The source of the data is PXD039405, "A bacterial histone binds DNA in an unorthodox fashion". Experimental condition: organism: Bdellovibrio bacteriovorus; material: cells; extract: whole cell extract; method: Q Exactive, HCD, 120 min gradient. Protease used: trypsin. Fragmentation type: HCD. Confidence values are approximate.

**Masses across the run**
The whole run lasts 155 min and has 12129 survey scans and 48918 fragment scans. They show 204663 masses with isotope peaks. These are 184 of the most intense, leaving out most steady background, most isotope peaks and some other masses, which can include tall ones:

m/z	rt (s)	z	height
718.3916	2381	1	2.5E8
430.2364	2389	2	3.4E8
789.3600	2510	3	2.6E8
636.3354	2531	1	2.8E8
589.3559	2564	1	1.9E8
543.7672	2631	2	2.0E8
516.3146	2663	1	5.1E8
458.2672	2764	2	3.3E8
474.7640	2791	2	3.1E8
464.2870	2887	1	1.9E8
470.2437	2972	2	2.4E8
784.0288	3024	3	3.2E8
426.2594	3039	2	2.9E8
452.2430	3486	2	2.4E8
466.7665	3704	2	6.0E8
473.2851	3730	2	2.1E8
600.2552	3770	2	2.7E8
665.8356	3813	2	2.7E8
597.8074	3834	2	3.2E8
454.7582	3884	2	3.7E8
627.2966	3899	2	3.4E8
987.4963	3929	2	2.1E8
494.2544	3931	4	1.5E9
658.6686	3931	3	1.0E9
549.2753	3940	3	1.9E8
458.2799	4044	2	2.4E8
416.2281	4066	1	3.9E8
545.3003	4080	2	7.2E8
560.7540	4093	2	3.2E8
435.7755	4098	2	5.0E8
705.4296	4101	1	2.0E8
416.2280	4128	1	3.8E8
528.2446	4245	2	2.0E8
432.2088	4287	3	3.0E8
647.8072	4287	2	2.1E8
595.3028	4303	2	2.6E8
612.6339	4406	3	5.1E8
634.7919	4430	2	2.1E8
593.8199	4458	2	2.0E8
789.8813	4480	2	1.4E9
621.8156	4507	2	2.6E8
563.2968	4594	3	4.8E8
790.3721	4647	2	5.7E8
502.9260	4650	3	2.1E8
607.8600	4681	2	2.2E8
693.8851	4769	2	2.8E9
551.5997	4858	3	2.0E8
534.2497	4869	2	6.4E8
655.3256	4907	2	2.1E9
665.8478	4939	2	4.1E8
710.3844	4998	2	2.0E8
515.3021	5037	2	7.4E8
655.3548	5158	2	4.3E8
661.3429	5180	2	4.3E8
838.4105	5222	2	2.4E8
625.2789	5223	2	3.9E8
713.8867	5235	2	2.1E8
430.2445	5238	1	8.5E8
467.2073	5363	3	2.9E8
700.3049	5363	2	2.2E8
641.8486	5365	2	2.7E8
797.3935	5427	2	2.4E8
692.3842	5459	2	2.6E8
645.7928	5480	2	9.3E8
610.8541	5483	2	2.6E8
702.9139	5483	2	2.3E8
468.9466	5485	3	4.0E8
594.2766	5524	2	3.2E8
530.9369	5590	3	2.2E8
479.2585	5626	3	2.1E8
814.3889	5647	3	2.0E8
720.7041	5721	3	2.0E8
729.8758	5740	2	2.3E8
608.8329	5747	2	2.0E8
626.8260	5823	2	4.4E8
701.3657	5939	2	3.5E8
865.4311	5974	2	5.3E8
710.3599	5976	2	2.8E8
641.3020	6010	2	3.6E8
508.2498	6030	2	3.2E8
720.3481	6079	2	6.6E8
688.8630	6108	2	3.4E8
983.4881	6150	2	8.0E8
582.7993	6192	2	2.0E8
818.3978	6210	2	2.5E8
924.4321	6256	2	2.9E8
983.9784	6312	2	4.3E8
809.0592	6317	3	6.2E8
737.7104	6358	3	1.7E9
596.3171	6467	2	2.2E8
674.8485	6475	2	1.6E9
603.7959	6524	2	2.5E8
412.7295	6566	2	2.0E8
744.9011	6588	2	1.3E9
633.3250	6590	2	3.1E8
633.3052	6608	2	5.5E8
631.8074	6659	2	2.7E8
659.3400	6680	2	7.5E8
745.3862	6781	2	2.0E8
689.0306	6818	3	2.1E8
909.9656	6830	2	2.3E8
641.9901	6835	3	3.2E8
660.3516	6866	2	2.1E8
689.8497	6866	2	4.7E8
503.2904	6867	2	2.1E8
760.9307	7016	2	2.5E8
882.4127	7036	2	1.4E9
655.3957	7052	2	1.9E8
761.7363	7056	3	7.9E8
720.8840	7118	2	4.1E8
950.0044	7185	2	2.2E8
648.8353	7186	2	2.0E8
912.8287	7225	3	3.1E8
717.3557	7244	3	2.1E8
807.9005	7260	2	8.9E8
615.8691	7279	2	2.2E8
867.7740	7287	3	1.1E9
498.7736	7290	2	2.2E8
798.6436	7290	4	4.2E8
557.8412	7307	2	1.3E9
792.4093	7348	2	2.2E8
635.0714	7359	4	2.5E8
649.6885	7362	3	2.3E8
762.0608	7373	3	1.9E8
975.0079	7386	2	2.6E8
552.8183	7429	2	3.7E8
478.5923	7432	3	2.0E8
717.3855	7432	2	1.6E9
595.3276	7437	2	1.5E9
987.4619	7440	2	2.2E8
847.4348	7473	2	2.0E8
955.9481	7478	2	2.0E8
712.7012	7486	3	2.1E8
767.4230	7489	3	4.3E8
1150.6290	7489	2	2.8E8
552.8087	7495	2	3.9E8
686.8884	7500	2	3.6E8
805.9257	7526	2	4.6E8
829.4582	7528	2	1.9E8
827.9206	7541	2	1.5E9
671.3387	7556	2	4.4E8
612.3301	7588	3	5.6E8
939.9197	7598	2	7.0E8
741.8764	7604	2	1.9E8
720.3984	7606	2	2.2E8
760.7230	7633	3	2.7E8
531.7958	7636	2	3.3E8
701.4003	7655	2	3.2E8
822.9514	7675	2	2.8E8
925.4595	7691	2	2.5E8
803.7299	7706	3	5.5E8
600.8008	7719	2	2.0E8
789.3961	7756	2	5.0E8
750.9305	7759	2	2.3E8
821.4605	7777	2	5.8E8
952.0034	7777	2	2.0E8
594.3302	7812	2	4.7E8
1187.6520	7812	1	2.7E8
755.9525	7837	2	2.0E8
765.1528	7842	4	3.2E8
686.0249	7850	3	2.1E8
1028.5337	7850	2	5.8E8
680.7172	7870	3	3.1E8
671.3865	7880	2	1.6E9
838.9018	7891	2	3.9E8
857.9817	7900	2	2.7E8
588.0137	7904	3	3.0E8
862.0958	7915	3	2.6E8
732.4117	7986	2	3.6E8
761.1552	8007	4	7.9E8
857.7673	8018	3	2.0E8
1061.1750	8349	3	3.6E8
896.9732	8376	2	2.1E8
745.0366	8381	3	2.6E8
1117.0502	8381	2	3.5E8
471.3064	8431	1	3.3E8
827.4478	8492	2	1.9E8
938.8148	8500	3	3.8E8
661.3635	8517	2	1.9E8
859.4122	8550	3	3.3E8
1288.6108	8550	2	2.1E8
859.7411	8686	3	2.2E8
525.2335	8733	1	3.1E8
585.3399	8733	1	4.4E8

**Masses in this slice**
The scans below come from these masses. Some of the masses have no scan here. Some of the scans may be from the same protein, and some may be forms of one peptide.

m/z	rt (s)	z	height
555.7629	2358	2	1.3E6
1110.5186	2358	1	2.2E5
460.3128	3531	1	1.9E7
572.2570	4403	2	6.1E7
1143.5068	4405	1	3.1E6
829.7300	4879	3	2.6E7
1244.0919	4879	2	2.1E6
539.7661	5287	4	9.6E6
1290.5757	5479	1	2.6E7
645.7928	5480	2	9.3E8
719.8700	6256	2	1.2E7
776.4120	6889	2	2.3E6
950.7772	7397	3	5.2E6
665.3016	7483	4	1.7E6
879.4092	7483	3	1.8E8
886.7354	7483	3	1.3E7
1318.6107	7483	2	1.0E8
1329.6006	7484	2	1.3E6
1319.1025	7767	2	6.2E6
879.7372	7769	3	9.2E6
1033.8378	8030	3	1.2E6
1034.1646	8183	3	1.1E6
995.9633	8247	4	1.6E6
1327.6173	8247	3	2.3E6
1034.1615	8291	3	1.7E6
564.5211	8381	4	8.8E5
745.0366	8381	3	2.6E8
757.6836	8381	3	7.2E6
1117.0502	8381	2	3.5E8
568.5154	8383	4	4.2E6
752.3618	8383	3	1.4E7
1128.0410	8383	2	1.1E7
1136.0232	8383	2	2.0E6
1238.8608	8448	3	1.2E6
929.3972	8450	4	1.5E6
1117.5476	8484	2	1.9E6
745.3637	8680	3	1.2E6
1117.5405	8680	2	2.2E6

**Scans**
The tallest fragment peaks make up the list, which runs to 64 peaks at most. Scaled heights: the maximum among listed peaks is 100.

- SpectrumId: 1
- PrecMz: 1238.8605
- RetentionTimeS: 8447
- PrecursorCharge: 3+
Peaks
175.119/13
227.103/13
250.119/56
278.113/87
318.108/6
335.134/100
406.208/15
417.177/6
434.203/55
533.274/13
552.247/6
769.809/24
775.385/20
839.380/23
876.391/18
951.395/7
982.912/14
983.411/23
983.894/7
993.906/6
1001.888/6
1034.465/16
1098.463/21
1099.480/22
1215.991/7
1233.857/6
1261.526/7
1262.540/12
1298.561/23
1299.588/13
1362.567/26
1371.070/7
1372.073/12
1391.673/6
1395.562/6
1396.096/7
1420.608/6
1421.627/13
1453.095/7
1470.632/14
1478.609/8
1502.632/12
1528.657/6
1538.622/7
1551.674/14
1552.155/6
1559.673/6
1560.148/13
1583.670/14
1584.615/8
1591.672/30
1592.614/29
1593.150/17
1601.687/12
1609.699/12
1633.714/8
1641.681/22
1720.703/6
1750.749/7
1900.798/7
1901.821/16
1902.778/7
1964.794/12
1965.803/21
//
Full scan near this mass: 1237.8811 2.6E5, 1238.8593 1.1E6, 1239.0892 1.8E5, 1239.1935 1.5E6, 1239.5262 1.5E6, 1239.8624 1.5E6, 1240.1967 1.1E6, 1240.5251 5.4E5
Peak assignments: 175.119 = y1; 839.380 = y6; 1098.463 = y9; 1261.526 = y10; 1362.567 = y11; 1591.672 = y14; 1964.794 = y17; 982.912 = y17++; 1215.991 = y21++; 278.113 = b2; 335.134 = b3; 434.203 = b4; 533.274 = b5; 1538.622 = b13; 1750.749 = b15; 775.385 = y6-CH4SO; 1034.465 = y9-CH4SO; 1470.632 = y13-CH4SO; 1720.703 = y15-H2O; 1900.798 = y17-CH4SO; 318.108 = b3-NH3; 417.177 = b4-NH3; 250.119 = a2; 406.208 = a4; 227.103 = int PE; 983.411 = y17++ isotope; 1965.803 = y17 isotope
Peptide call: NYGVVYDVTSWTDVLPEFGGDTYGSDNFM[+15.9949]QQR plus a calcium ion in place of two protons (+37.947 Da), site not determined (0.40)
Source protein: Outer membrane porin C (ompC, P06996, Escherichia coli), if the peptide is right

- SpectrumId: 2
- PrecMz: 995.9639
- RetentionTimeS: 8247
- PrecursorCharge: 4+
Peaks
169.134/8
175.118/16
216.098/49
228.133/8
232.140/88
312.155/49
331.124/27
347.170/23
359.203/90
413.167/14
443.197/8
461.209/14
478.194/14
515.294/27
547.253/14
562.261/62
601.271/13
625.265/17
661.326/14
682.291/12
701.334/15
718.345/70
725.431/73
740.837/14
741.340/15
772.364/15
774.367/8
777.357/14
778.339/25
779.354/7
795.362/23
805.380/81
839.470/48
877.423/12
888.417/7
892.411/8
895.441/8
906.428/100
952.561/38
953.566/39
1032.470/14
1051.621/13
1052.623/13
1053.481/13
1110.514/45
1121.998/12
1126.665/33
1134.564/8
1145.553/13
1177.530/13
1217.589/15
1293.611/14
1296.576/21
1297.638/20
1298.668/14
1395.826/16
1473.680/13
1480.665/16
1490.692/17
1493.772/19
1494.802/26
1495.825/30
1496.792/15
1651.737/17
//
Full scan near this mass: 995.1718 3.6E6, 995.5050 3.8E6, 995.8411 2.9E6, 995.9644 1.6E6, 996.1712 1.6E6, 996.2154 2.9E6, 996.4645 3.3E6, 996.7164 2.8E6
Peak assignments: 175.118 = y1; 232.140 = y2; 347.170 = y3; 461.209 = y4; 562.261 = y5; 661.326 = y6; 718.345 = y7; 805.380 = y8; 906.428 = y9; 1053.481 = y10; 1110.514 = y11; 1296.576 = y13; 1480.665 = y15; 740.837 = y15++; 1651.737 = y17; 216.098 = b2; 331.124 = b3; 478.194 = b4; 625.265 = b5; 682.291 = b6; 795.362 = b7; 1293.611 = b12; 443.197 = y4-H2O; 888.417 = y9-H2O; 547.253 = y11-NH3++; 777.357 = b7-H2O; 778.339 = b7-NH3; 228.133 = int LN; 741.340 = y15++ isotope
Peptide call: NTDFFGLVDGLNFAVQYQGKNGNPSGEGFTSGVTNN[+0.9840]GR at M+1 (0.90)
Source protein: Outer membrane porin C (ompC, P06996, Escherichia coli)

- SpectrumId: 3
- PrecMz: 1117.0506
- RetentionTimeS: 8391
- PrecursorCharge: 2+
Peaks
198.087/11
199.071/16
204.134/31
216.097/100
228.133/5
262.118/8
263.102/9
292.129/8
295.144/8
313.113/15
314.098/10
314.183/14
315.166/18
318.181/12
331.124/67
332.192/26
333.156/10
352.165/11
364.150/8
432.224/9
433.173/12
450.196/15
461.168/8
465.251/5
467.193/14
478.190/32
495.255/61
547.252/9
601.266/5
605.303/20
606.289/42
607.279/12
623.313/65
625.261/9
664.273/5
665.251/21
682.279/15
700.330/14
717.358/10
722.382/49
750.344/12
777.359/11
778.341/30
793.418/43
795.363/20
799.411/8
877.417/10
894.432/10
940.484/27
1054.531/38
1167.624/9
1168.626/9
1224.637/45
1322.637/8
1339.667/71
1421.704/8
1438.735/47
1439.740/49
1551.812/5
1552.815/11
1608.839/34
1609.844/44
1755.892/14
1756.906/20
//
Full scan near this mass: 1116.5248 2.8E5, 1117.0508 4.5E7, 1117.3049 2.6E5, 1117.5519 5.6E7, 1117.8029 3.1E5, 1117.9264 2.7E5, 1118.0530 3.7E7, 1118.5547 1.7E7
Peak assignments: 204.134 = y2; 332.192 = y3; 495.255 = y4; 623.313 = y5; 722.382 = y6; 793.418 = y7; 940.484 = y8; 1054.531 = y9; 1167.624 = y10; 1224.637 = y11; 1339.667 = y12; 1438.735 = y13; 1551.812 = y14; 1608.839 = y15; 1755.892 = y16; 216.097 = b2; 331.124 = b3; 478.190 = b4; 625.261 = b5; 682.279 = b6; 795.363 = b7; 894.432 = b8; 314.183 = y3-H2O; 315.166 = y3-NH3; 606.289 = y5-NH3; 1322.637 = y12-NH3; 1421.704 = y13-NH3; 198.087 = b2-H2O; 199.071 = b2-NH3; 313.113 = b3-H2O; 314.098 = b3-NH3; 461.168 = b4-NH3; 664.273 = b6-H2O; 665.251 = b6-NH3; 777.359 = b7-H2O; 778.341 = b7-NH3; 877.417 = b8-NH3; 450.196 = a4; 228.133 = int LN; 262.118 = int NF; 263.102 = int DF; 292.129 = int QY; 295.144 = int FF; 318.181 = int FGL; 333.156 = int NFA; 352.165 = int FFG; 364.150 = int TDF; 432.224 = int GLNF; 465.251 = int FFGL; 467.193 = int DFFG; 1168.626 = y10 isotope; 1439.740 = y13 isotope; 1609.844 = y15 isotope; 1756.906 = y16 isotope
Peptide call: NTDFFGLVDGLNFAVQYQGK (0.99)
Source protein: Outer membrane porin C (ompC, P06996, Escherichia coli)

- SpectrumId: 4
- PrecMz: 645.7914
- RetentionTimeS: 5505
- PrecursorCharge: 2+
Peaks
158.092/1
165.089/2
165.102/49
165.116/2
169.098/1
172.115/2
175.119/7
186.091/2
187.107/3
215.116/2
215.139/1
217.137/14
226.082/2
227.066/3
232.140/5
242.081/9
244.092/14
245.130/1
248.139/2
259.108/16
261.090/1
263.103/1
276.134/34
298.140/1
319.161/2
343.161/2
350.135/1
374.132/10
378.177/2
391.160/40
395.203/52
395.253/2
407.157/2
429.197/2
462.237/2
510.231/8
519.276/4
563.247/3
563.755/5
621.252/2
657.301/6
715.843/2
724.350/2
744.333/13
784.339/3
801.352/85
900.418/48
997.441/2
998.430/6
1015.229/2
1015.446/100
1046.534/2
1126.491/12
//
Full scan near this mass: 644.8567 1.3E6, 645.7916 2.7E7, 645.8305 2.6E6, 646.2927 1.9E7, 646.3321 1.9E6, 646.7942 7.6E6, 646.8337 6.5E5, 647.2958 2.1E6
Peak assignments: 175.119 = y1; 232.140 = y2; 395.203 = y3; 510.231 = y4; 657.301 = y5; 744.333 = y6; 801.352 = y7; 900.418 = y8; 1015.446 = y9; 276.134 = b2; 391.160 = b3; 158.092 = y1-NH3; 215.116 = y2-NH3; 378.177 = y3-NH3; 997.441 = y9-H2O; 563.247 = y10-H2O++; 259.108 = b2-NH3; 374.132 = b3-NH3; 248.139 = a2; 244.092 = int QD; 263.103 = int FD; 343.161 = int QDV; 350.135 = int SFD; 407.157 = int GSFD
Peptide call: FQDVGSFDYGR (0.99)
Source protein: Outer membrane porin C (ompC, P06996, Escherichia coli)

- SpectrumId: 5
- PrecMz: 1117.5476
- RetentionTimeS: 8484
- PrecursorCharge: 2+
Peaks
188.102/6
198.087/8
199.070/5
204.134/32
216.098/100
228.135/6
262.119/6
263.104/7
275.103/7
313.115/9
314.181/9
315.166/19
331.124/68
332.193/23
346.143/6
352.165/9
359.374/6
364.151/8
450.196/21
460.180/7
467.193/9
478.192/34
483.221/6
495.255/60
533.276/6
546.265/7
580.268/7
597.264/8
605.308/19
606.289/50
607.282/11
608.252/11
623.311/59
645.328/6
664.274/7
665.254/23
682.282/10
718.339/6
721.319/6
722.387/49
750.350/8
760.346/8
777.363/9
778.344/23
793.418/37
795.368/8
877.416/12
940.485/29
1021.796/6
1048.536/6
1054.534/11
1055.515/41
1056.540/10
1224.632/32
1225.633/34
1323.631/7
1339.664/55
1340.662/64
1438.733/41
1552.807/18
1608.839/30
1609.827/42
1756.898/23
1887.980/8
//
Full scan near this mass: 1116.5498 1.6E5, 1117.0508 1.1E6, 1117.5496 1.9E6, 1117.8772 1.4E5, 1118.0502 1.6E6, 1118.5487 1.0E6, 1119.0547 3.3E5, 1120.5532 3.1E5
Peak assignments: 204.134 = y2; 332.193 = y3; 495.255 = y4; 623.311 = y5; 722.387 = y6; 793.418 = y7; 940.485 = y8; 1054.534 = y9; 1224.632 = y11; 1339.664 = y12; 1438.733 = y13; 1608.839 = y15; 216.098 = b2; 331.124 = b3; 478.192 = b4; 682.282 = b6; 795.368 = b7; 314.181 = y3-H2O; 315.166 = y3-NH3; 606.289 = y5-NH3; 198.087 = b2-H2O; 199.070 = b2-NH3; 313.115 = b3-H2O; 460.180 = b4-H2O; 664.274 = b6-H2O; 665.254 = b6-NH3; 777.363 = b7-H2O; 778.344 = b7-NH3; 877.416 = b8-NH3; 188.102 = a2; 450.196 = a4; 228.135 = int LN; 262.119 = int NF; 263.104 = int DF; 352.165 = int FFG; 364.151 = int TDF; 467.193 = int DFFG; 1225.633 = y11 isotope; 1340.662 = y12 isotope
Peptide call: NTDFFGLVDGLNFAVQYQGK at M+1 (0.50); or NTDFFGLVDGLN[+0.9840]FAVQYQGK (0.40)
Either deamidation, or the instrument picked a heavier isotope.
Source protein: Outer membrane porin C (ompC, P06996, Escherichia coli)

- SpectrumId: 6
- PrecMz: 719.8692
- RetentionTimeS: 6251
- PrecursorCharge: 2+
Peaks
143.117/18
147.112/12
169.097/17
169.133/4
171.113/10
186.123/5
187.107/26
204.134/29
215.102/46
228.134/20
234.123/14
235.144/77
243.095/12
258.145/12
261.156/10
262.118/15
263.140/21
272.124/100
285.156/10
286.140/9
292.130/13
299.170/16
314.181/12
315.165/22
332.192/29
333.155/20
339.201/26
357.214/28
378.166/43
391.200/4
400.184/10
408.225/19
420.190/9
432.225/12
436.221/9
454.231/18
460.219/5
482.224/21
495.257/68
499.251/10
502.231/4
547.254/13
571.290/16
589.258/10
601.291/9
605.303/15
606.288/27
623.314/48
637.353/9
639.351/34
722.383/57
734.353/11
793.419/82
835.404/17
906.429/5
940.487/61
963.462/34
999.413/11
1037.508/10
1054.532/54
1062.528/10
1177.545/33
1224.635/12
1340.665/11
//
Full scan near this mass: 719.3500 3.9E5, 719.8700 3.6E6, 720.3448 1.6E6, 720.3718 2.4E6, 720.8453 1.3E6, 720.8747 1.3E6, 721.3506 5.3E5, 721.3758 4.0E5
Relative to scan 3, this peptide measures about 794.36 Da lighter. The peaks in common include that scan's y3, y4, y5, y6, y7, y8, y9 and y11.
Peak assignments: 147.112 = y1; 204.134 = y2; 332.192 = y3; 495.257 = y4; 623.314 = y5; 722.383 = y6; 793.419 = y7; 940.487 = y8; 1054.532 = y9; 1224.635 = y11; 215.102 = b2; 272.124 = b3; 499.251 = b5; 186.123 = y2-H2O; 314.181 = y3-H2O; 315.165 = y3-NH3; 606.288 = y5-NH3; 1037.508 = y9-NH3; 482.224 = b5-NH3; 187.107 = a2; 143.117 = int GL-CO; 171.113 = int GL; 228.134 = int LN; 234.123 = int NF-CO; 262.118 = int NF; 285.156 = int GLN; 286.140 = int DGL; 292.130 = int QY; 299.170 = int AVQ; 333.155 = int NFA; 391.200 = int VQY; 400.184 = int DGLN; 420.190 = int QYQ; 432.225 = int GLNF
Peptide call: VDGLNFAVQYQGK (0.99)
Source protein: Outer membrane porin C (ompC, P06996, Escherichia coli)

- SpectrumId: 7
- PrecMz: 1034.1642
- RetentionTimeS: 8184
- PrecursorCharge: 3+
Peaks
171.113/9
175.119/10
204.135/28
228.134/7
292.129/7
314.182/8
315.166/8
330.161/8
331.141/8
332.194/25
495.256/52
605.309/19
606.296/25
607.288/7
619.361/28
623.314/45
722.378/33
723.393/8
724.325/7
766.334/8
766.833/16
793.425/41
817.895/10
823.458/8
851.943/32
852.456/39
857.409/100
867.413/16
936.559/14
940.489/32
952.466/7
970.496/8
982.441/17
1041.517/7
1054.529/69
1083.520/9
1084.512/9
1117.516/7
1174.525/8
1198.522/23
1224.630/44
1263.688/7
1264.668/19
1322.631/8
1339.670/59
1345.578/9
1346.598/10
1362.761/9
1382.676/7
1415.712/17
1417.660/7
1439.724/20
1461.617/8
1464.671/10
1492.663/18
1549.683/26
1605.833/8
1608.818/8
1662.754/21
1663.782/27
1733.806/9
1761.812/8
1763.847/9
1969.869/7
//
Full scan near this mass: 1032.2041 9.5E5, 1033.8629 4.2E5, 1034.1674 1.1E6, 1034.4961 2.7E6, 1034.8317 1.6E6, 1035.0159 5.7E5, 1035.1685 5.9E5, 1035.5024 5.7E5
Against scan 3, the neutral mass is about 867.38 Da heavier. Recurring here: scan 3's y5, y6, y7, y8, y9, y11, y12 and y15. Moved by the same mass: scan 3's b3 to 1198.522 (b11 here), b4 to 1345.578 (b12 here), b5 to 1492.663 (b13 here), b6 to 1549.683 (b14 here), b7 to 1662.754 (b15 here).
Peak assignments: 204.135 = y2; 332.194 = y3; 495.256 = y4; 623.314 = y5; 722.378 = y6; 793.425 = y7; 940.489 = y8; 1054.529 = y9; 1224.630 = y11; 1339.670 = y12; 1608.818 = y15; 867.413 = b8; 982.441 = b9; 1198.522 = b11; 1345.578 = b12; 1492.663 = b13; 1549.683 = b14; 1662.754 = b15; 1761.812 = b16; 314.182 = y3-H2O; 315.166 = y3-NH3; 606.296 = y5-NH3; 1322.631 = y12-NH3; 766.334 = b14-H2O++; 766.833 = b14-NH3++; 171.113 = int GL; 228.134 = int LN; 292.129 = int QY
Peptide call: GNGFATYRN[+0.9840]TDFFGLVDGLNFAVQYQGK (0.55); or GN[+0.9840]GFATYRNTDFFGLVDGLNFAVQYQGK (0.45)
The peaks do not settle the modification site.
Source protein: Outer membrane porin C (ompC, P06996, Escherichia coli)

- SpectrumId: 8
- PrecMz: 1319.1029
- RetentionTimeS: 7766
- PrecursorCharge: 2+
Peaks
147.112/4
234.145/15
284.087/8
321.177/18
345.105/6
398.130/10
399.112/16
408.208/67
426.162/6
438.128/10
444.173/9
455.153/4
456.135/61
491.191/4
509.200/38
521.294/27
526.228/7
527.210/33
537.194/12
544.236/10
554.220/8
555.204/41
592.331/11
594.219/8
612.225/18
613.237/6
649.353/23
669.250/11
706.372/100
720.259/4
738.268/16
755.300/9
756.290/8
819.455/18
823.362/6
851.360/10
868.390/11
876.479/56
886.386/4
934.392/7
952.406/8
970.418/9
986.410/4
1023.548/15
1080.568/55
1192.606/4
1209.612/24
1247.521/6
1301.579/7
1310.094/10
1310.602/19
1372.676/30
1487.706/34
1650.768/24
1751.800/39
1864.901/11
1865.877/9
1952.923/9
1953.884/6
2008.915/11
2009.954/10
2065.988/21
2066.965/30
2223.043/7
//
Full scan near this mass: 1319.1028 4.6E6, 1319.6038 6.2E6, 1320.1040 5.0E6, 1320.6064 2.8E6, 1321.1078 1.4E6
Peak assignments: 147.112 = y1; 234.145 = y2; 321.177 = y3; 408.208 = y4; 521.294 = y5; 592.331 = y6; 649.353 = y7; 706.372 = y8; 819.455 = y9; 876.479 = y10; 1023.548 = y11; 1080.568 = y12; 1209.612 = y13; 1372.676 = y14; 1487.706 = y15; 1650.768 = y16; 1751.800 = y17; 1864.901 = y18; 2065.988 = y21; 886.386 = b10; 284.087 = b3-NH3; 398.130 = b4-H2O; 399.112 = b4-NH3; 455.153 = b5-H2O; 456.135 = b5-NH3; 554.220 = b6-H2O; 555.204 = b6-NH3; 612.225 = b7-NH3; 669.250 = b8-NH3; 755.300 = b9-H2O; 756.290 = b9-NH3; 868.390 = b10-H2O; 970.418 = b11-NH3; 1247.521 = b13-H2O; 1310.094 = prec-H2O++; 1310.602 = prec-NH3++; 345.105 = int N[+0.9840]GDG
Peptide call: QN[+0.9840]GDGVGGSITYDYEGFGIGGAISSSK (0.99)
Source protein: Outer membrane porin C (ompC, P06996, Escherichia coli)

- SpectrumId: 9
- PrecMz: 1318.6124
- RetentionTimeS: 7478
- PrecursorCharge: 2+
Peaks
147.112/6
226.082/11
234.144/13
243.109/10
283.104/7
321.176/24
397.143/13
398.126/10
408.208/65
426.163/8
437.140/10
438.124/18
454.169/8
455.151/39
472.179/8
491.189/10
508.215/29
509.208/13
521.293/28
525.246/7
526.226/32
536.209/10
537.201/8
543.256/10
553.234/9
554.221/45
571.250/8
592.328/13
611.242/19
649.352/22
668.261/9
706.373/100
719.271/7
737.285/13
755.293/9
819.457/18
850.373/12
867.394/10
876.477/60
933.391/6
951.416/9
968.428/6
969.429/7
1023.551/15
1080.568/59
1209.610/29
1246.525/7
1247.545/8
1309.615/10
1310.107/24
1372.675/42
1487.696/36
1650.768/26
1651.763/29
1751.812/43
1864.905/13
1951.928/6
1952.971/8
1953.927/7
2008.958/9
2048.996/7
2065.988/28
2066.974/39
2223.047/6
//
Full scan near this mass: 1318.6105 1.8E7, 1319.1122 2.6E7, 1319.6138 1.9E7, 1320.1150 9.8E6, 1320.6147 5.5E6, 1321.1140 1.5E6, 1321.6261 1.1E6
Against scan 8, the neutral mass is about 0.98 Da lighter. The peaks in common include that scan's y12, y13, y14, y15, y16, y17, y18 and y21.
Peak assignments: 147.112 = y1; 234.144 = y2; 321.176 = y3; 408.208 = y4; 521.293 = y5; 592.328 = y6; 649.352 = y7; 706.373 = y8; 819.457 = y9; 876.477 = y10; 1023.551 = y11; 1080.568 = y12; 1209.610 = y13; 1372.675 = y14; 1487.696 = y15; 1650.768 = y16; 1751.812 = y17; 1864.905 = y18; 1951.928 = y19; 2008.958 = y20; 2065.988 = y21; 243.109 = b2; 472.179 = b5; 571.250 = b6; 226.082 = b2-NH3; 283.104 = b3-NH3; 397.143 = b4-H2O; 398.126 = b4-NH3; 454.169 = b5-H2O; 455.151 = b5-NH3; 553.234 = b6-H2O; 554.221 = b6-NH3; 611.242 = b7-NH3; 668.261 = b8-NH3; 755.293 = b9-NH3; 867.394 = b10-H2O; 969.429 = b11-NH3; 1246.525 = b13-H2O; 543.256 = a6; 1309.615 = prec-H2O++; 1310.107 = prec-NH3++; 1651.763 = y16 isotope
Peptide call: QNGDGVGGSITYDYEGFGIGGAISSSK (0.99)
Source protein: Outer membrane porin C (ompC, P06996, Escherichia coli)

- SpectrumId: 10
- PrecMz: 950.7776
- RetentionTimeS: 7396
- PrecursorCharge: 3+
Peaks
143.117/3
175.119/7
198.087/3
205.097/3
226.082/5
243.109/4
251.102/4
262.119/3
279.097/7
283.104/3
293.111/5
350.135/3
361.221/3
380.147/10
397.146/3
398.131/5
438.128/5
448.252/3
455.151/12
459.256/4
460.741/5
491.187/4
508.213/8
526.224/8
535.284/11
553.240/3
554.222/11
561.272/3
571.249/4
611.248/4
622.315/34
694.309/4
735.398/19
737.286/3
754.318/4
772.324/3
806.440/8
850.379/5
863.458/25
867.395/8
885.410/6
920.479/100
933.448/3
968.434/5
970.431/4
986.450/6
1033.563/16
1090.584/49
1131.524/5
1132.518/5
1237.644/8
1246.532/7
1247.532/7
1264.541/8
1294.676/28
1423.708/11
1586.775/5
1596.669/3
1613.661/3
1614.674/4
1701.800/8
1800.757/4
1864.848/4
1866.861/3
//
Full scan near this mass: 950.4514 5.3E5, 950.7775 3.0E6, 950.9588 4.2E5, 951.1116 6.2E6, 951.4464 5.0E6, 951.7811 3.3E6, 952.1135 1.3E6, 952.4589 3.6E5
Compared with scan 9, the neutral mass is about 214.10 Da heavier. Recurring here: scan 9's b2 and b6. Shifted by that mass: scan 9's y1 to 361.221 (y2 here), y2 to 448.252 (y3 here), y3 to 535.284 (y4 here), y4 to 622.315 (y5 here), y5 to 735.398 (y6 here).
Peak assignments: 175.119 = y1; 361.221 = y2; 448.252 = y3; 535.284 = y4; 622.315 = y5; 735.398 = y6; 806.440 = y7; 863.458 = y8; 920.479 = y9; 460.741 = y9++; 1033.563 = y10; 1090.584 = y11; 1237.644 = y12; 1294.676 = y13; 1423.708 = y14; 1586.775 = y15; 1701.800 = y16; 1864.848 = y17; 243.109 = b2; 571.249 = b6; 772.324 = b9; 885.410 = b10; 986.450 = b11; 1264.541 = b13; 1613.661 = b16; 226.082 = b2-NH3; 283.104 = b3-NH3; 397.146 = b4-H2O; 398.131 = b4-NH3; 455.151 = b5-NH3; 553.240 = b6-H2O; 554.222 = b6-NH3; 611.248 = b7-NH3; 754.318 = b9-H2O; 867.395 = b10-H2O; 968.434 = b11-H2O; 1131.524 = b12-H2O; 1246.532 = b13-H2O; 1247.532 = b13-NH3; 1596.669 = b16-NH3; 1800.757 = b18-NH3; 205.097 = int GF; 251.102 = int YD-CO; 262.119 = int GFG; 279.097 = int YD; 293.111 = int YE; 350.135 = int YEG; 380.147 = int TYD; 1132.518 = b12-H2O isotope; 1614.674 = b16 isotope
Peptide call: QNGDGVGGSITYDYEGFGIGGAISSSK[+58.0055]R (0.75)
Source protein: Outer membrane porin C (ompC, P06996, Escherichia coli), if the peptide is right

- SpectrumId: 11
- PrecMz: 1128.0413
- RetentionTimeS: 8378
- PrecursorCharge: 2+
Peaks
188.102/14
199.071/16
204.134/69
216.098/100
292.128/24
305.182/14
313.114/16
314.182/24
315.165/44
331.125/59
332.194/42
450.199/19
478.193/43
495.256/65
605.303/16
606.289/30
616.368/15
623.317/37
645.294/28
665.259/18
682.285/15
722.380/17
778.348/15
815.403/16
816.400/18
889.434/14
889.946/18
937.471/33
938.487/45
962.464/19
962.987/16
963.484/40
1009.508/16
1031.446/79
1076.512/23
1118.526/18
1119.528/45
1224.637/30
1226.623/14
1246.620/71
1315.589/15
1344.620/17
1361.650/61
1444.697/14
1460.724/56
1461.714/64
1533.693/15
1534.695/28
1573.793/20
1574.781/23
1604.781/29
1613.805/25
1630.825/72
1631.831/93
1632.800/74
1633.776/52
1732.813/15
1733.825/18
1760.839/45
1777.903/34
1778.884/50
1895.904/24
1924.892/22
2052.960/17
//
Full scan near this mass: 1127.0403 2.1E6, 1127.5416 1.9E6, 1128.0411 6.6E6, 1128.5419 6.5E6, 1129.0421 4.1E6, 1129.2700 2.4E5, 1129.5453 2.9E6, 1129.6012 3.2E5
Compared with scan 3, this peptide measures about 21.98 Da heavier. Shared peaks include that scan's b4, b6, y2, y3, y4, y5, y6 and y11. Shifted by that mass: scan 3's y12 to 1361.650, y13 to 1460.724, y14 to 1573.793, y15 to 1630.825, y16 to 1777.903.
Peak assignments: 204.134 = y2; 332.194 = y3; 495.256 = y4; 623.317 = y5; 722.380 = y6; 1224.637 = y11; 1361.650 = y12; 1460.724 = y13; 1573.793 = y14; 1630.825 = y15; 1777.903 = y16; 962.987 = y17++; 216.098 = b2; 331.125 = b3; 478.193 = b4; 682.285 = b6; 1031.446 = b9; 1315.589 = b12; 1533.693 = b14; 1760.839 = b16; 314.182 = y3-H2O; 315.165 = y3-NH3; 606.289 = y5-NH3; 1344.620 = y12-NH3; 1613.805 = y15-NH3; 199.071 = b2-NH3; 313.114 = b3-H2O; 665.259 = b6-NH3; 778.348 = b7-NH3; 188.102 = a2; 450.199 = a4; 1119.528 = prec-NH3++; 292.128 = int QY; 1461.714 = y13 isotope; 1534.695 = b14 isotope; 1631.831 = y15 isotope
Peptide call: NTDFFGLVDGLNFAVQYQGK, carrying a sodium ion in place of a proton (+21.982 Da) at an undetermined site (0.90)
Source protein: Outer membrane porin C (ompC, P06996, Escherichia coli)

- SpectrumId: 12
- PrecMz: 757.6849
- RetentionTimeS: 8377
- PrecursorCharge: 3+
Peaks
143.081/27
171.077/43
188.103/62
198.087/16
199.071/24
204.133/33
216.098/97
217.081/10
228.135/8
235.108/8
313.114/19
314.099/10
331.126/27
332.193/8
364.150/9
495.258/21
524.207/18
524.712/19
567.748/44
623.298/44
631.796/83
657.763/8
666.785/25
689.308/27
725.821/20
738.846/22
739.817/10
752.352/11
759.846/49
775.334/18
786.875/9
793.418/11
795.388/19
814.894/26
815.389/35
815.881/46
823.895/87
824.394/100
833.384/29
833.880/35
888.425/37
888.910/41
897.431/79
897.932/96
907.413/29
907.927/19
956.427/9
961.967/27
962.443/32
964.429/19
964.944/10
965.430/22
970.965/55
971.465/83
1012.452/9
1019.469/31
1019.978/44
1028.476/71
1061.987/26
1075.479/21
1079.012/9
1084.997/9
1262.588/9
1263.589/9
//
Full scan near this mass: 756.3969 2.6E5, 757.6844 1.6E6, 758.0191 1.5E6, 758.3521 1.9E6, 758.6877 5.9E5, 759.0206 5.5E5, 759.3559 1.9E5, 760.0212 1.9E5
Peak assignments: -
Peptide call: unassigned

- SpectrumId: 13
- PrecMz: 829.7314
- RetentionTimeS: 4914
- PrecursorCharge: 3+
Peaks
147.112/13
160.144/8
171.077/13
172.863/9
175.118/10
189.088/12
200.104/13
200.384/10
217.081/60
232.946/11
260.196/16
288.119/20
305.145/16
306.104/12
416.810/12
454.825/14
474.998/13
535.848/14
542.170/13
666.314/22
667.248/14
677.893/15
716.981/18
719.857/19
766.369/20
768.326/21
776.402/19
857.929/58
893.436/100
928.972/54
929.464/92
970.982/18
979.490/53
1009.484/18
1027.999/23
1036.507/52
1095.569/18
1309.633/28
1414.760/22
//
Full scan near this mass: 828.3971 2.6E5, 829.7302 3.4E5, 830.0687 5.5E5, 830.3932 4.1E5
Peak assignments: 147.112 = y1; 260.196 = y2; 1095.569 = y10; 719.857 = y14++; 776.402 = y15++; 857.929 = y16++; 893.436 = y17++; 928.972 = y18++; 979.490 = y19++; 1036.507 = y20++; 217.081 = b2; 288.119 = b3; 970.982 = y19-NH3++; 1027.999 = y20-NH3++; 189.088 = a2; 200.104 = int AQ
Peptide call: TDAQNTAAYIGNGDRAETYTGGLK (0.99)
Source protein: Outer membrane porin C (ompC, P06996, Escherichia coli)

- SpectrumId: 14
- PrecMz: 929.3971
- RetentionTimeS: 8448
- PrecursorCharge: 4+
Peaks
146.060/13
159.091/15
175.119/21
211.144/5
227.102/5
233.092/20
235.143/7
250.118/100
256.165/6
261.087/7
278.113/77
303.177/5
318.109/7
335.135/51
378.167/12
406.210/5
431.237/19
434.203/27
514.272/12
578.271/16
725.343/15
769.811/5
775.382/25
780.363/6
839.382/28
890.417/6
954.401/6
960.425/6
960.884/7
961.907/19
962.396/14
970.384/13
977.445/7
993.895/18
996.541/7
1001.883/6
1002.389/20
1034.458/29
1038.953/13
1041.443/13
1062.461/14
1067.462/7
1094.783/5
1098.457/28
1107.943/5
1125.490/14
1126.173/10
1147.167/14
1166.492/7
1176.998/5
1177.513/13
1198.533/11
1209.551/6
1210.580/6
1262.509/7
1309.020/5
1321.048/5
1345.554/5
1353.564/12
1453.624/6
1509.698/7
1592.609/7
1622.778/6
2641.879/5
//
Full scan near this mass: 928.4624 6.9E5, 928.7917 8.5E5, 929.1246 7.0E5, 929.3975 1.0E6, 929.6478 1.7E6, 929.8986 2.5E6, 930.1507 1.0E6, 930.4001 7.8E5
Peak assignments: 175.119 = y1; 303.177 = y2; 431.237 = y3; 578.271 = y4; 725.343 = y5; 839.382 = y6; 954.401 = y7; 1041.443 = y8; 1098.457 = y9; 1001.883 = y17++; 1107.943 = y19++; 1309.020 = y22++; 278.113 = b2; 335.135 = b3; 434.203 = b4; 514.272 = y4-CH4SO; 775.382 = y6-CH4SO; 977.445 = y8-CH4SO; 1034.458 = y9-CH4SO; 1345.554 = y11-NH3; 261.087 = b2-NH3; 318.109 = b3-NH3; 250.118 = a2; 406.210 = a4; 211.144 = int LP; 256.165 = int GVV; 378.167 = int VYD; 159.091 = immonium W
Peptide call: NYGVVYDVTSWTDVLPEFGGDTYGSDNFM[+15.9949]QQR with a calcium ion in place of two protons (+37.947 Da); the site is not settled (0.40)
Source protein: Outer membrane porin C (ompC, P06996, Escherichia coli), if the peptide is right

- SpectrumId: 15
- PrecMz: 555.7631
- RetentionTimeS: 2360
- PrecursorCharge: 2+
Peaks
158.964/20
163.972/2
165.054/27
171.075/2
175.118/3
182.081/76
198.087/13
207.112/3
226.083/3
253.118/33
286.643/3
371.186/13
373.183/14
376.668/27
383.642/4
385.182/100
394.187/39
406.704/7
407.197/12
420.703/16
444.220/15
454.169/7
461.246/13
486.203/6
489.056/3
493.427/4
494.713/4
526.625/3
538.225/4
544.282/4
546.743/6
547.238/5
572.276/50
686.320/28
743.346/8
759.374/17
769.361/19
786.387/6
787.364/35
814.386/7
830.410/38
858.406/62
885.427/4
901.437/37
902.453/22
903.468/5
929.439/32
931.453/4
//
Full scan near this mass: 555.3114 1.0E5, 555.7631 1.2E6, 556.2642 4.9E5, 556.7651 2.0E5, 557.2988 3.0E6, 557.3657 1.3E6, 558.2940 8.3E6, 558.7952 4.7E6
Peak assignments: 182.081 = y1; 253.118 = y2; 373.183 = b3; 444.220 = b4; 572.276 = b5; 286.643 = b5++; 686.320 = b6; 787.364 = b7; 394.187 = b7++; 858.406 = b8; 929.439 = b9; 769.361 = b7-H2O; 385.182 = b7-H2O++; 420.703 = b8-H2O++; 544.282 = a5; 759.374 = a7; 830.410 = a8
Peptide call: RTDAQNTAAY (0.99)
Source protein: Outer membrane porin C (ompC, P06996, Escherichia coli)

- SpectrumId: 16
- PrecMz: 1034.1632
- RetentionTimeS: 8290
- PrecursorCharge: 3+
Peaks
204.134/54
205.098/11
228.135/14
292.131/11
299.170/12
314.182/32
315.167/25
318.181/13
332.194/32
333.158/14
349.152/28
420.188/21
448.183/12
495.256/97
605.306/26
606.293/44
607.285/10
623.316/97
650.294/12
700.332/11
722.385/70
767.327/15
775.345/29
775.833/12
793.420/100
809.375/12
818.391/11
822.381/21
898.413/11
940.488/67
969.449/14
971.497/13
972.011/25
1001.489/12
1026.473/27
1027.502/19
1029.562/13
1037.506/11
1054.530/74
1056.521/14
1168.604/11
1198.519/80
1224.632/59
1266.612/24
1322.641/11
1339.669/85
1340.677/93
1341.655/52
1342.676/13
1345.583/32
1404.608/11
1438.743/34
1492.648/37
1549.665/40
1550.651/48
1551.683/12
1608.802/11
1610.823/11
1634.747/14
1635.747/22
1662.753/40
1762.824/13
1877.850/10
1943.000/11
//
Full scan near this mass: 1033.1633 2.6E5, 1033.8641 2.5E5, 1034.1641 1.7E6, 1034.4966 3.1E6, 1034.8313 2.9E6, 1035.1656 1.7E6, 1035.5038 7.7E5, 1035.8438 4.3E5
Against scan 3, the neutral mass is about 867.38 Da heavier. Shared peaks include scan 3's y5, y6, y7, y8, y9, y11, y12 and y13. Shifted by that mass: that scan's b3 to 1198.519 (b11 here), b4 to 1345.583 (b12 here), b5 to 1492.648 (b13 here), b6 to 1549.665 (b14 here), b7 to 1662.753 (b15 here).
Peak assignments: 204.134 = y2; 332.194 = y3; 495.256 = y4; 623.316 = y5; 722.385 = y6; 793.420 = y7; 940.488 = y8; 1054.530 = y9; 1224.632 = y11; 1339.669 = y12; 1438.743 = y13; 448.183 = b5; 1198.519 = b11; 1345.583 = b12; 1492.648 = b13; 1549.665 = b14; 775.345 = b14++; 1662.753 = b15; 314.182 = y3-H2O; 315.167 = y3-NH3; 606.293 = y5-NH3; 1037.506 = y9-NH3; 1322.641 = y12-NH3; 420.188 = a5; 205.098 = int GF; 228.135 = int LN; 292.131 = int QY; 299.170 = int AVQ; 318.181 = int FGL; 333.158 = int NFA; 349.152 = int YQG; 1340.677 = y12 isotope
Peptide call: GN[+0.9840]GFATYRNTDFFGLVDGLNFAVQYQGK (0.90)
Source protein: Outer membrane porin C (ompC, P06996, Escherichia coli)

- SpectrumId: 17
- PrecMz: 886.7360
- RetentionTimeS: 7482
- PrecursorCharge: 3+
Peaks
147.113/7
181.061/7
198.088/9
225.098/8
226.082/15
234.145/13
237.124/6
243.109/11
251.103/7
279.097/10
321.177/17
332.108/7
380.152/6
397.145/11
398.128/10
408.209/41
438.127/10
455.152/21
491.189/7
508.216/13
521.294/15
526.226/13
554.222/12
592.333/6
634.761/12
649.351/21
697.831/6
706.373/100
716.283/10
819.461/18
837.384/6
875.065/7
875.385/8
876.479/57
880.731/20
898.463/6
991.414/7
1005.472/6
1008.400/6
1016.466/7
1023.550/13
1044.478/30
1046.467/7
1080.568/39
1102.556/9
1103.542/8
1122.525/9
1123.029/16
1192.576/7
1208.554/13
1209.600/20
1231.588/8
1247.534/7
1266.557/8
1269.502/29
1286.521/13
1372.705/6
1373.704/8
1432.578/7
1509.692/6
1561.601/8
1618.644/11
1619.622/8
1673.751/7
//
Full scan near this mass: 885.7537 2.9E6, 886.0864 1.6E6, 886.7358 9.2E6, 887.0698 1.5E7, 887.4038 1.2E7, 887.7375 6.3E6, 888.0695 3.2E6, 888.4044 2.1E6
Compared with scan 9, the neutral mass is about 21.98 Da heavier. Shared peaks include scan 9's y5, y6, y7, y8, y9, y10, y11 and y12. Shifted by that mass: scan 9's y13 to 1231.588, y15 to 1509.692.
Peak assignments: 147.113 = y1; 234.145 = y2; 321.177 = y3; 408.209 = y4; 521.294 = y5; 592.333 = y6; 649.351 = y7; 706.373 = y8; 819.461 = y9; 876.479 = y10; 1023.550 = y11; 1080.568 = y12; 1231.588 = y13; 697.831 = y14++; 1509.692 = y15; 1044.478 = y21++; 1122.525 = y23++; 1208.554 = y25++; 243.109 = b2; 225.098 = b2-H2O; 226.082 = b2-NH3; 397.145 = b4-H2O; 398.128 = b4-NH3; 455.152 = b5-NH3; 554.222 = b6-NH3; 1561.601 = b15-NH3; 880.731 = prec-H2O+++; 251.103 = int YD-CO; 279.097 = int YD; 1123.029 = y23++ isotope
Peptide call: QNGDGVGGSITYDYEGFGIGGAISSSK, carrying a sodium ion in place of a proton (+21.982 Da) at an undetermined site (0.90)
Source protein: Outer membrane porin C (ompC, P06996, Escherichia coli)

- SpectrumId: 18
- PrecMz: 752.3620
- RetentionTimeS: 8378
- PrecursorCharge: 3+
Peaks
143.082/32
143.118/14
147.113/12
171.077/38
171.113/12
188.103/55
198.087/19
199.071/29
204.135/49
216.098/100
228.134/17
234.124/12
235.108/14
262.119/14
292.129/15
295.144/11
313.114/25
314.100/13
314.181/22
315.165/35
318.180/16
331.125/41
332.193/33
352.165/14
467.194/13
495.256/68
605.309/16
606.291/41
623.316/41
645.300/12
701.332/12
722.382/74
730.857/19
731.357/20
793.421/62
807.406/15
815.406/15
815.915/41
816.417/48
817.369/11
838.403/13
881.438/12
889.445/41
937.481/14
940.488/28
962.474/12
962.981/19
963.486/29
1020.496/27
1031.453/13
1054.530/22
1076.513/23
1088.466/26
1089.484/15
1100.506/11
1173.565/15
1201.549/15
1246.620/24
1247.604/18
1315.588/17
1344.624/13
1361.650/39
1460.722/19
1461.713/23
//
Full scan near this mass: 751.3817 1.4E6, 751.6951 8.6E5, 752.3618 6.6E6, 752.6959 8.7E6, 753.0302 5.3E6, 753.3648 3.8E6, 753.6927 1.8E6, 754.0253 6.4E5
Same neutral mass as scan 11, at another charge and at about the same time. The peaks in common include that scan's y2, y3, y4, y5, y6, y12, y13 and y17++.
Peak assignments: 147.113 = y1; 204.135 = y2; 332.193 = y3; 495.256 = y4; 623.316 = y5; 722.382 = y6; 793.421 = y7; 940.488 = y8; 1054.530 = y9; 1361.650 = y12; 1460.722 = y13; 730.857 = y13++; 815.915 = y15++; 889.445 = y16++; 962.981 = y17++; 1020.496 = y18++; 216.098 = b2; 331.125 = b3; 1031.453 = b9; 1088.466 = b10; 1201.549 = b11; 1315.588 = b12; 314.181 = y3-H2O; 315.165 = y3-NH3; 606.291 = y5-NH3; 1344.624 = y12-NH3; 807.406 = y15-NH3++; 198.087 = b2-H2O; 199.071 = b2-NH3; 313.114 = b3-H2O; 314.100 = b3-NH3; 188.103 = a2; 143.118 = int GL-CO; 171.113 = int GL; 228.134 = int LN; 234.124 = int NF-CO; 262.119 = int NF; 292.129 = int QY; 295.144 = int FF; 318.180 = int FGL; 352.165 = int FFG; 467.194 = int DFFG; 731.357 = y13++ isotope; 816.417 = y15++ isotope; 963.486 = y17++ isotope
Peptide call: NTDFFGLVDGLNFAVQYQGK with a sodium ion in place of a proton (+21.982 Da); the site is not settled (0.90)
Source protein: Outer membrane porin C (ompC, P06996, Escherichia coli)

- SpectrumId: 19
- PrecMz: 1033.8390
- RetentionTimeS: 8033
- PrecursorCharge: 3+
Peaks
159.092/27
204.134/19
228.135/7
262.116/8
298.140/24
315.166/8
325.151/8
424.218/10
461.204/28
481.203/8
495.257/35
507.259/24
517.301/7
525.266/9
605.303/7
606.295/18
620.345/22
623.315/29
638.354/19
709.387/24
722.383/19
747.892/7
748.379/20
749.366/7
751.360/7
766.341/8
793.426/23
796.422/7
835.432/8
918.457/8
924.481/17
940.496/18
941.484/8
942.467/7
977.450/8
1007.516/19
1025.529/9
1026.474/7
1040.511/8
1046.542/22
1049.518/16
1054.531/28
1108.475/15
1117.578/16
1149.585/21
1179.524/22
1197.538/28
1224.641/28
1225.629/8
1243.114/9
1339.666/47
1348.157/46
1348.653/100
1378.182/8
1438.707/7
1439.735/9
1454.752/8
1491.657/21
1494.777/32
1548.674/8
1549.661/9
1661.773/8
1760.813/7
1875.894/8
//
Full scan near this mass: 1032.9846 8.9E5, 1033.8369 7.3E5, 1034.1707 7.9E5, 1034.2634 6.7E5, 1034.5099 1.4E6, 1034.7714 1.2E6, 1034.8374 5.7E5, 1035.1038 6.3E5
Relative to scan 16, this peptide measures about 0.97 Da lighter. Shared peaks include that scan's y4, y5, y6, y7, y8, y9, y11 and y12. Shifted by that mass: scan 16's b11 to 1197.538, b13 to 1491.657, b14 to 1548.674, b15 to 1661.773.
Peak assignments: 204.134 = y2; 495.257 = y4; 623.315 = y5; 722.383 = y6; 793.426 = y7; 940.496 = y8; 1054.531 = y9; 1224.641 = y11; 1339.666 = y12; 1438.707 = y13; 1197.538 = b11; 1491.657 = b13; 1548.674 = b14; 1661.773 = b15; 1760.813 = b16; 1875.894 = b17; 315.166 = y3-NH3; 606.295 = y5-NH3; 796.422 = y15-NH3++; 1179.524 = b11-H2O; 766.341 = b14-NH3++
Peptide call: GNGFATYRNTDFFGLVDGLNFAVQYQGK (0.90)
Source protein: Outer membrane porin C (ompC, P06996, Escherichia coli)

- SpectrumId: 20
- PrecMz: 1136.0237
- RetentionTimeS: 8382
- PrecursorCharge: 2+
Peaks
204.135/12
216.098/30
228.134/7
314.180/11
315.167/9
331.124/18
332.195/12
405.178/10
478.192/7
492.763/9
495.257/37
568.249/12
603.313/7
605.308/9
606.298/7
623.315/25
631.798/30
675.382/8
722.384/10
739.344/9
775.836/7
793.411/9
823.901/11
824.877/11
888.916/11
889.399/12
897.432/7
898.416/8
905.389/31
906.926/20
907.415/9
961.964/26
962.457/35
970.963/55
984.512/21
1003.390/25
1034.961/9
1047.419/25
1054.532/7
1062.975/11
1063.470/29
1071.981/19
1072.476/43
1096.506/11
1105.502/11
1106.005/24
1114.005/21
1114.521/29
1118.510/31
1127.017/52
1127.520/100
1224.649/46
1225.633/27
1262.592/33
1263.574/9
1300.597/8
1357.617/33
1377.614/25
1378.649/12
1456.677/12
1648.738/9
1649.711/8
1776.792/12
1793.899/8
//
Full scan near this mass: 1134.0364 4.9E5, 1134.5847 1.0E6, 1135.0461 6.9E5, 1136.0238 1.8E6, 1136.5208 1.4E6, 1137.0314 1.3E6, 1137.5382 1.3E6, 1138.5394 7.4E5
Against scan 3, the neutral mass is about 37.95 Da heavier. The peaks in common include scan 3's y2, y3, y4, y5, y6, y7, y9 and y11. Moved by the same mass: scan 3's y12 to 1377.614.
Peak assignments: 204.135 = y2; 332.195 = y3; 495.257 = y4; 623.315 = y5; 722.384 = y6; 793.411 = y7; 1054.532 = y9; 1224.649 = y11; 1377.614 = y12; 823.901 = y15++; 897.432 = y16++; 970.963 = y17++; 216.098 = b2; 331.124 = b3; 478.192 = b4; 1047.419 = b9; 1648.738 = b15; 1776.792 = b16; 315.167 = y3-NH3; 888.916 = y16-NH3++; 961.964 = y17-H2O++; 962.457 = y17-NH3++; 1127.017 = prec-H2O++; 1127.520 = prec-NH3++; 228.134 = int LN
Peptide call: NTDFFGLVDGLNFAVQYQGK and a calcium ion in place of two protons (+37.947 Da), position not fixed by the fragments (0.90)
Source protein: Outer membrane porin C (ompC, P06996, Escherichia coli)

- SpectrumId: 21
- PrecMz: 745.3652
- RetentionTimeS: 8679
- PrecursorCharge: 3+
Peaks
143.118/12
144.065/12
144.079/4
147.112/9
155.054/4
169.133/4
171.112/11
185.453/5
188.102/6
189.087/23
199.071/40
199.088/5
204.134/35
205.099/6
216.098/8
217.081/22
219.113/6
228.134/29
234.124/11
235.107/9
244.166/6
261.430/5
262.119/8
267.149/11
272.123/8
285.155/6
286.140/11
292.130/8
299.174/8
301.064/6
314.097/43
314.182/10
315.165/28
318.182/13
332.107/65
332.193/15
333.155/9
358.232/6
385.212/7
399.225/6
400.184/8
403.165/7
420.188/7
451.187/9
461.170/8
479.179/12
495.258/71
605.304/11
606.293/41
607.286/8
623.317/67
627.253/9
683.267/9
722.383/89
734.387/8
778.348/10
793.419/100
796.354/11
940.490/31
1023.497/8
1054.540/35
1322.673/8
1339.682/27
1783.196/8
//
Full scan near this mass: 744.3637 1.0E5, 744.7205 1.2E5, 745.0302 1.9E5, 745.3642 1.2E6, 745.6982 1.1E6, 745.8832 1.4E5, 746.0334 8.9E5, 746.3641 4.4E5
Against scan 3, the neutral mass is about 0.99 Da heavier. Shared peaks include that scan's y3, y4, y5, y6, y7, y8, y9 and y12. Moved by the same mass: scan 3's b2 to 217.081, b3 to 332.107, b4 to 479.179, b6 to 683.267, b7 to 796.354.
Peak assignments: 147.112 = y1; 204.134 = y2; 332.193 = y3; 495.258 = y4; 623.317 = y5; 722.383 = y6; 793.419 = y7; 940.490 = y8; 1054.540 = y9; 1339.682 = y12; 217.081 = b2; 332.107 = b3; 479.179 = b4; 683.267 = b6; 796.354 = b7; 314.182 = y3-H2O; 315.165 = y3-NH3; 606.293 = y5-NH3; 199.071 = b2-H2O; 314.097 = b3-H2O; 461.170 = b4-H2O; 778.348 = b7-H2O; 189.087 = a2; 143.118 = int GL-CO; 171.112 = int GL; 205.099 = int FG; 219.113 = int FA; 228.134 = int LN; 234.124 = int NF-CO; 262.119 = int NF; 272.123 = int VDG; 285.155 = int GLN; 286.140 = int DGL; 292.130 = int QY; 299.174 = int AVQ; 318.182 = int FGL; 333.155 = int NFA; 385.212 = int GLVD; 400.184 = int DGLN; 420.188 = int QYQ
Peptide call: N[+0.9840]TDFFGLVDGLNFAVQYQGK (0.98)
Source protein: Outer membrane porin C (ompC, P06996, Escherichia coli)

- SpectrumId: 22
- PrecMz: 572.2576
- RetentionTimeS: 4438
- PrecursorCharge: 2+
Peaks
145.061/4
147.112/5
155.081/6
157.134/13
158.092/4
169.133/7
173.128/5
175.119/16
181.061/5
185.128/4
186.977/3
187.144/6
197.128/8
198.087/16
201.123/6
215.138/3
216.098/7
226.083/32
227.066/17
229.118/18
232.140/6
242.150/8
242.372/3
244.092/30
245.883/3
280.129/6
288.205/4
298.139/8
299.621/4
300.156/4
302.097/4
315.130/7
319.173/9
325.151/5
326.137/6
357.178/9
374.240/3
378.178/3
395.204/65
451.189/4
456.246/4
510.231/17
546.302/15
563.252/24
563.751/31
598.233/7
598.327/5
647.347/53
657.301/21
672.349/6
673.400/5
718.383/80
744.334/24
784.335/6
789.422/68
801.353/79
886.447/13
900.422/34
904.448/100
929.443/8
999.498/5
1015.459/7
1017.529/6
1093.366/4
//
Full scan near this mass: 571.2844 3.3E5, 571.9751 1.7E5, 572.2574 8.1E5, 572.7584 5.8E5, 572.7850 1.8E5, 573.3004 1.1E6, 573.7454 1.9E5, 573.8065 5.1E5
Relative to scan 4, this peptide measures about 147.07 Da lighter. Shared peaks include scan 4's y2, y3, y4, y5, y6, y7, y8 and y9. Shifted by that mass: scan 4's b3 to 244.092 (b2 here).
Peak assignments: 175.119 = y1; 232.140 = y2; 395.204 = y3; 510.231 = y4; 657.301 = y5; 744.334 = y6; 801.353 = y7; 900.422 = y8; 1015.459 = y9; 244.092 = b2; 158.092 = y1-NH3; 378.178 = y3-NH3; 784.335 = y7-NH3; 226.083 = b2-H2O; 227.066 = b2-NH3; 325.151 = b3-H2O; 326.137 = b3-NH3; 216.098 = a2; 563.252 = prec-H2O++; 563.751 = prec-NH3++; 145.061 = int GS
Peptide call: QDVGSFDYGR (0.99)
Source protein: Outer membrane porin C (ompC, P06996, Escherichia coli)

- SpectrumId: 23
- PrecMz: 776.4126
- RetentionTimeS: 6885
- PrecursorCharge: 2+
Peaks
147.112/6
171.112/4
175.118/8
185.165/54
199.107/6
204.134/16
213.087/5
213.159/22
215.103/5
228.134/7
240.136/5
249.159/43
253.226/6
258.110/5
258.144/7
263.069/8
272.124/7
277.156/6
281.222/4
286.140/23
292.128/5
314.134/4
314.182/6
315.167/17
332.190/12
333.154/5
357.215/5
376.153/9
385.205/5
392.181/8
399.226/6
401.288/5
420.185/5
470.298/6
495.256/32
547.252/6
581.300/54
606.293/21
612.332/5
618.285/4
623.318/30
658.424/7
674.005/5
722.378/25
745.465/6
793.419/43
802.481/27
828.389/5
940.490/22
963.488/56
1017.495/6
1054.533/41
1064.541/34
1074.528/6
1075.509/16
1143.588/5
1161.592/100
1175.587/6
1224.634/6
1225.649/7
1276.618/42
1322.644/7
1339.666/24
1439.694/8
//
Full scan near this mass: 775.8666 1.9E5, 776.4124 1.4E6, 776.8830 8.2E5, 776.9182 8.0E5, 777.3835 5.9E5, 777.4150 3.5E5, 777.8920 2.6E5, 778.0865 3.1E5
Against scan 6, this peptide measures about 113.09 Da heavier. The peaks in common include scan 6's y3, y4, y5, y6, y7, y8, y9 and y11. Moved by the same mass: that scan's b3 to 385.205 (b4 here), b5 to 612.332 (b6 here).
Peak assignments: 147.112 = y1; 204.134 = y2; 332.190 = y3; 495.256 = y4; 623.318 = y5; 722.378 = y6; 793.419 = y7; 940.490 = y8; 1054.533 = y9; 1224.634 = y11; 1339.666 = y12; 213.159 = b2; 385.205 = b4; 612.332 = b6; 314.182 = y3-H2O; 315.167 = y3-NH3; 606.293 = y5-NH3; 1322.644 = y12-NH3; 185.165 = a2; 357.215 = a4; 272.124 = int VDG; 286.140 = int DGL; 333.154 = int NFA; 420.185 = int QYQ
Peptide call: LVDGLNFAVQYQGK (0.99)
Source protein: Outer membrane porin C (ompC, P06996, Escherichia coli)

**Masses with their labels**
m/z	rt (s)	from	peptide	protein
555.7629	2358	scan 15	RTDAQNTAAY	ompC
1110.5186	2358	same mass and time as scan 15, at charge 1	RTDAQNTAAY	ompC
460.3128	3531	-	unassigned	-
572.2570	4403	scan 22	QDVGSFDYGR	ompC
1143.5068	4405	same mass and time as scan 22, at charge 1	QDVGSFDYGR	ompC
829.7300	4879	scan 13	TDAQNTAAYIGNGDRAETYTGGLK	ompC
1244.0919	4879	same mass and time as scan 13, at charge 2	TDAQNTAAYIGNGDRAETYTGGLK	ompC
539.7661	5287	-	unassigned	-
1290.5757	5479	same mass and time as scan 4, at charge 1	FQDVGSFDYGR	ompC
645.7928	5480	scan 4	FQDVGSFDYGR	ompC
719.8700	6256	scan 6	VDGLNFAVQYQGK	ompC
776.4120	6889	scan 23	LVDGLNFAVQYQGK	ompC
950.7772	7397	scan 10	QNGDGVGGSITYDYEGFGIGGAISSSK[+58.0055]R (uncertain)	ompC, if the peptide is right
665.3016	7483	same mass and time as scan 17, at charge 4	QNGDGVGGSITYDYEGFGIGGAISSSK, carrying a sodium ion in place of a proton (+21.982 Da) at an undetermined site	ompC
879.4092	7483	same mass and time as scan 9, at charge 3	QNGDGVGGSITYDYEGFGIGGAISSSK	ompC
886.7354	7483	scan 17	QNGDGVGGSITYDYEGFGIGGAISSSK with a sodium ion in place of a proton (+21.982 Da) (unlocalised)	ompC
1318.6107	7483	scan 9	QNGDGVGGSITYDYEGFGIGGAISSSK	ompC
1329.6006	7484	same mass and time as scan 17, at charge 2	QNGDGVGGSITYDYEGFGIGGAISSSK with a sodium ion in place of a proton (+21.982 Da) (unlocalised)	ompC
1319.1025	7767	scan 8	QN[+0.9840]GDGVGGSITYDYEGFGIGGAISSSK	ompC
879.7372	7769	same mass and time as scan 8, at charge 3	QN[+0.9840]GDGVGGSITYDYEGFGIGGAISSSK	ompC
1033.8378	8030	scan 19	GNGFATYRNTDFFGLVDGLNFAVQYQGK	ompC
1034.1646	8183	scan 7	GNGFATYRN[+0.9840]TDFFGLVDGLNFAVQYQGK (site uncertain)	ompC
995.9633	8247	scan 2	NTDFFGLVDGLNFAVQYQGKNGNPSGEGFTSGVTNN[+0.9840]GR at M+1	ompC
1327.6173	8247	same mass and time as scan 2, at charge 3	NTDFFGLVDGLNFAVQYQGKNGNPSGEGFTSGVTNN[+0.9840]GR at M+1	ompC
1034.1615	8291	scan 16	GN[+0.9840]GFATYRNTDFFGLVDGLNFAVQYQGK	ompC
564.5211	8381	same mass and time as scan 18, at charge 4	NTDFFGLVDGLNFAVQYQGK, carrying a sodium ion in place of a proton (+21.982 Da) at an undetermined site	ompC
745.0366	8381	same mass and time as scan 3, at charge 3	NTDFFGLVDGLNFAVQYQGK	ompC
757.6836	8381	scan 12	unassigned	-
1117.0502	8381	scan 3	NTDFFGLVDGLNFAVQYQGK	ompC
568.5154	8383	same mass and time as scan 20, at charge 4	NTDFFGLVDGLNFAVQYQGK with a calcium ion in place of two protons (+37.947 Da); the site is not settled	ompC
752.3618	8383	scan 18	NTDFFGLVDGLNFAVQYQGK, carrying a sodium ion in place of a proton (+21.982 Da) at an undetermined site	ompC
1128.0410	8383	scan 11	NTDFFGLVDGLNFAVQYQGK with a sodium ion in place of a proton (+21.982 Da); the site is not settled	ompC
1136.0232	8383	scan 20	NTDFFGLVDGLNFAVQYQGK with a calcium ion in place of two protons (+37.947 Da) (unlocalised)	ompC
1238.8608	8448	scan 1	NYGVVYDVTSWTDVLPEFGGDTYGSDNFM[+15.9949]QQR + a calcium ion in place of two protons (+37.947 Da) (site open) (only a guess)	ompC, if the peptide is right
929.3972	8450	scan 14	NYGVVYDVTSWTDVLPEFGGDTYGSDNFM[+15.9949]QQR with a calcium ion in place of two protons (+37.947 Da); the site is not settled (only a guess)	ompC, if the peptide is right
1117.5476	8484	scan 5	NTDFFGLVDGLNFAVQYQGK at M+1 (uncertain)	ompC
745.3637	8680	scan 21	N[+0.9840]TDFFGLVDGLNFAVQYQGK	ompC
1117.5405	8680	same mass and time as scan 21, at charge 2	N[+0.9840]TDFFGLVDGLNFAVQYQGK	ompC

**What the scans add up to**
- Scans 2, 3, 4, 5, 6, 7, 8, 9, 11, 13, 15, 16, 17, 18, 19, 20, 21, 22 and 23: 10 peptides of Outer membrane porin C (ompC, P06996, Escherichia coli). These scans cover residues 103-113, 146-191 and 196-247 of its 367 residues. Scans 1, 10 and 14 may belong here too.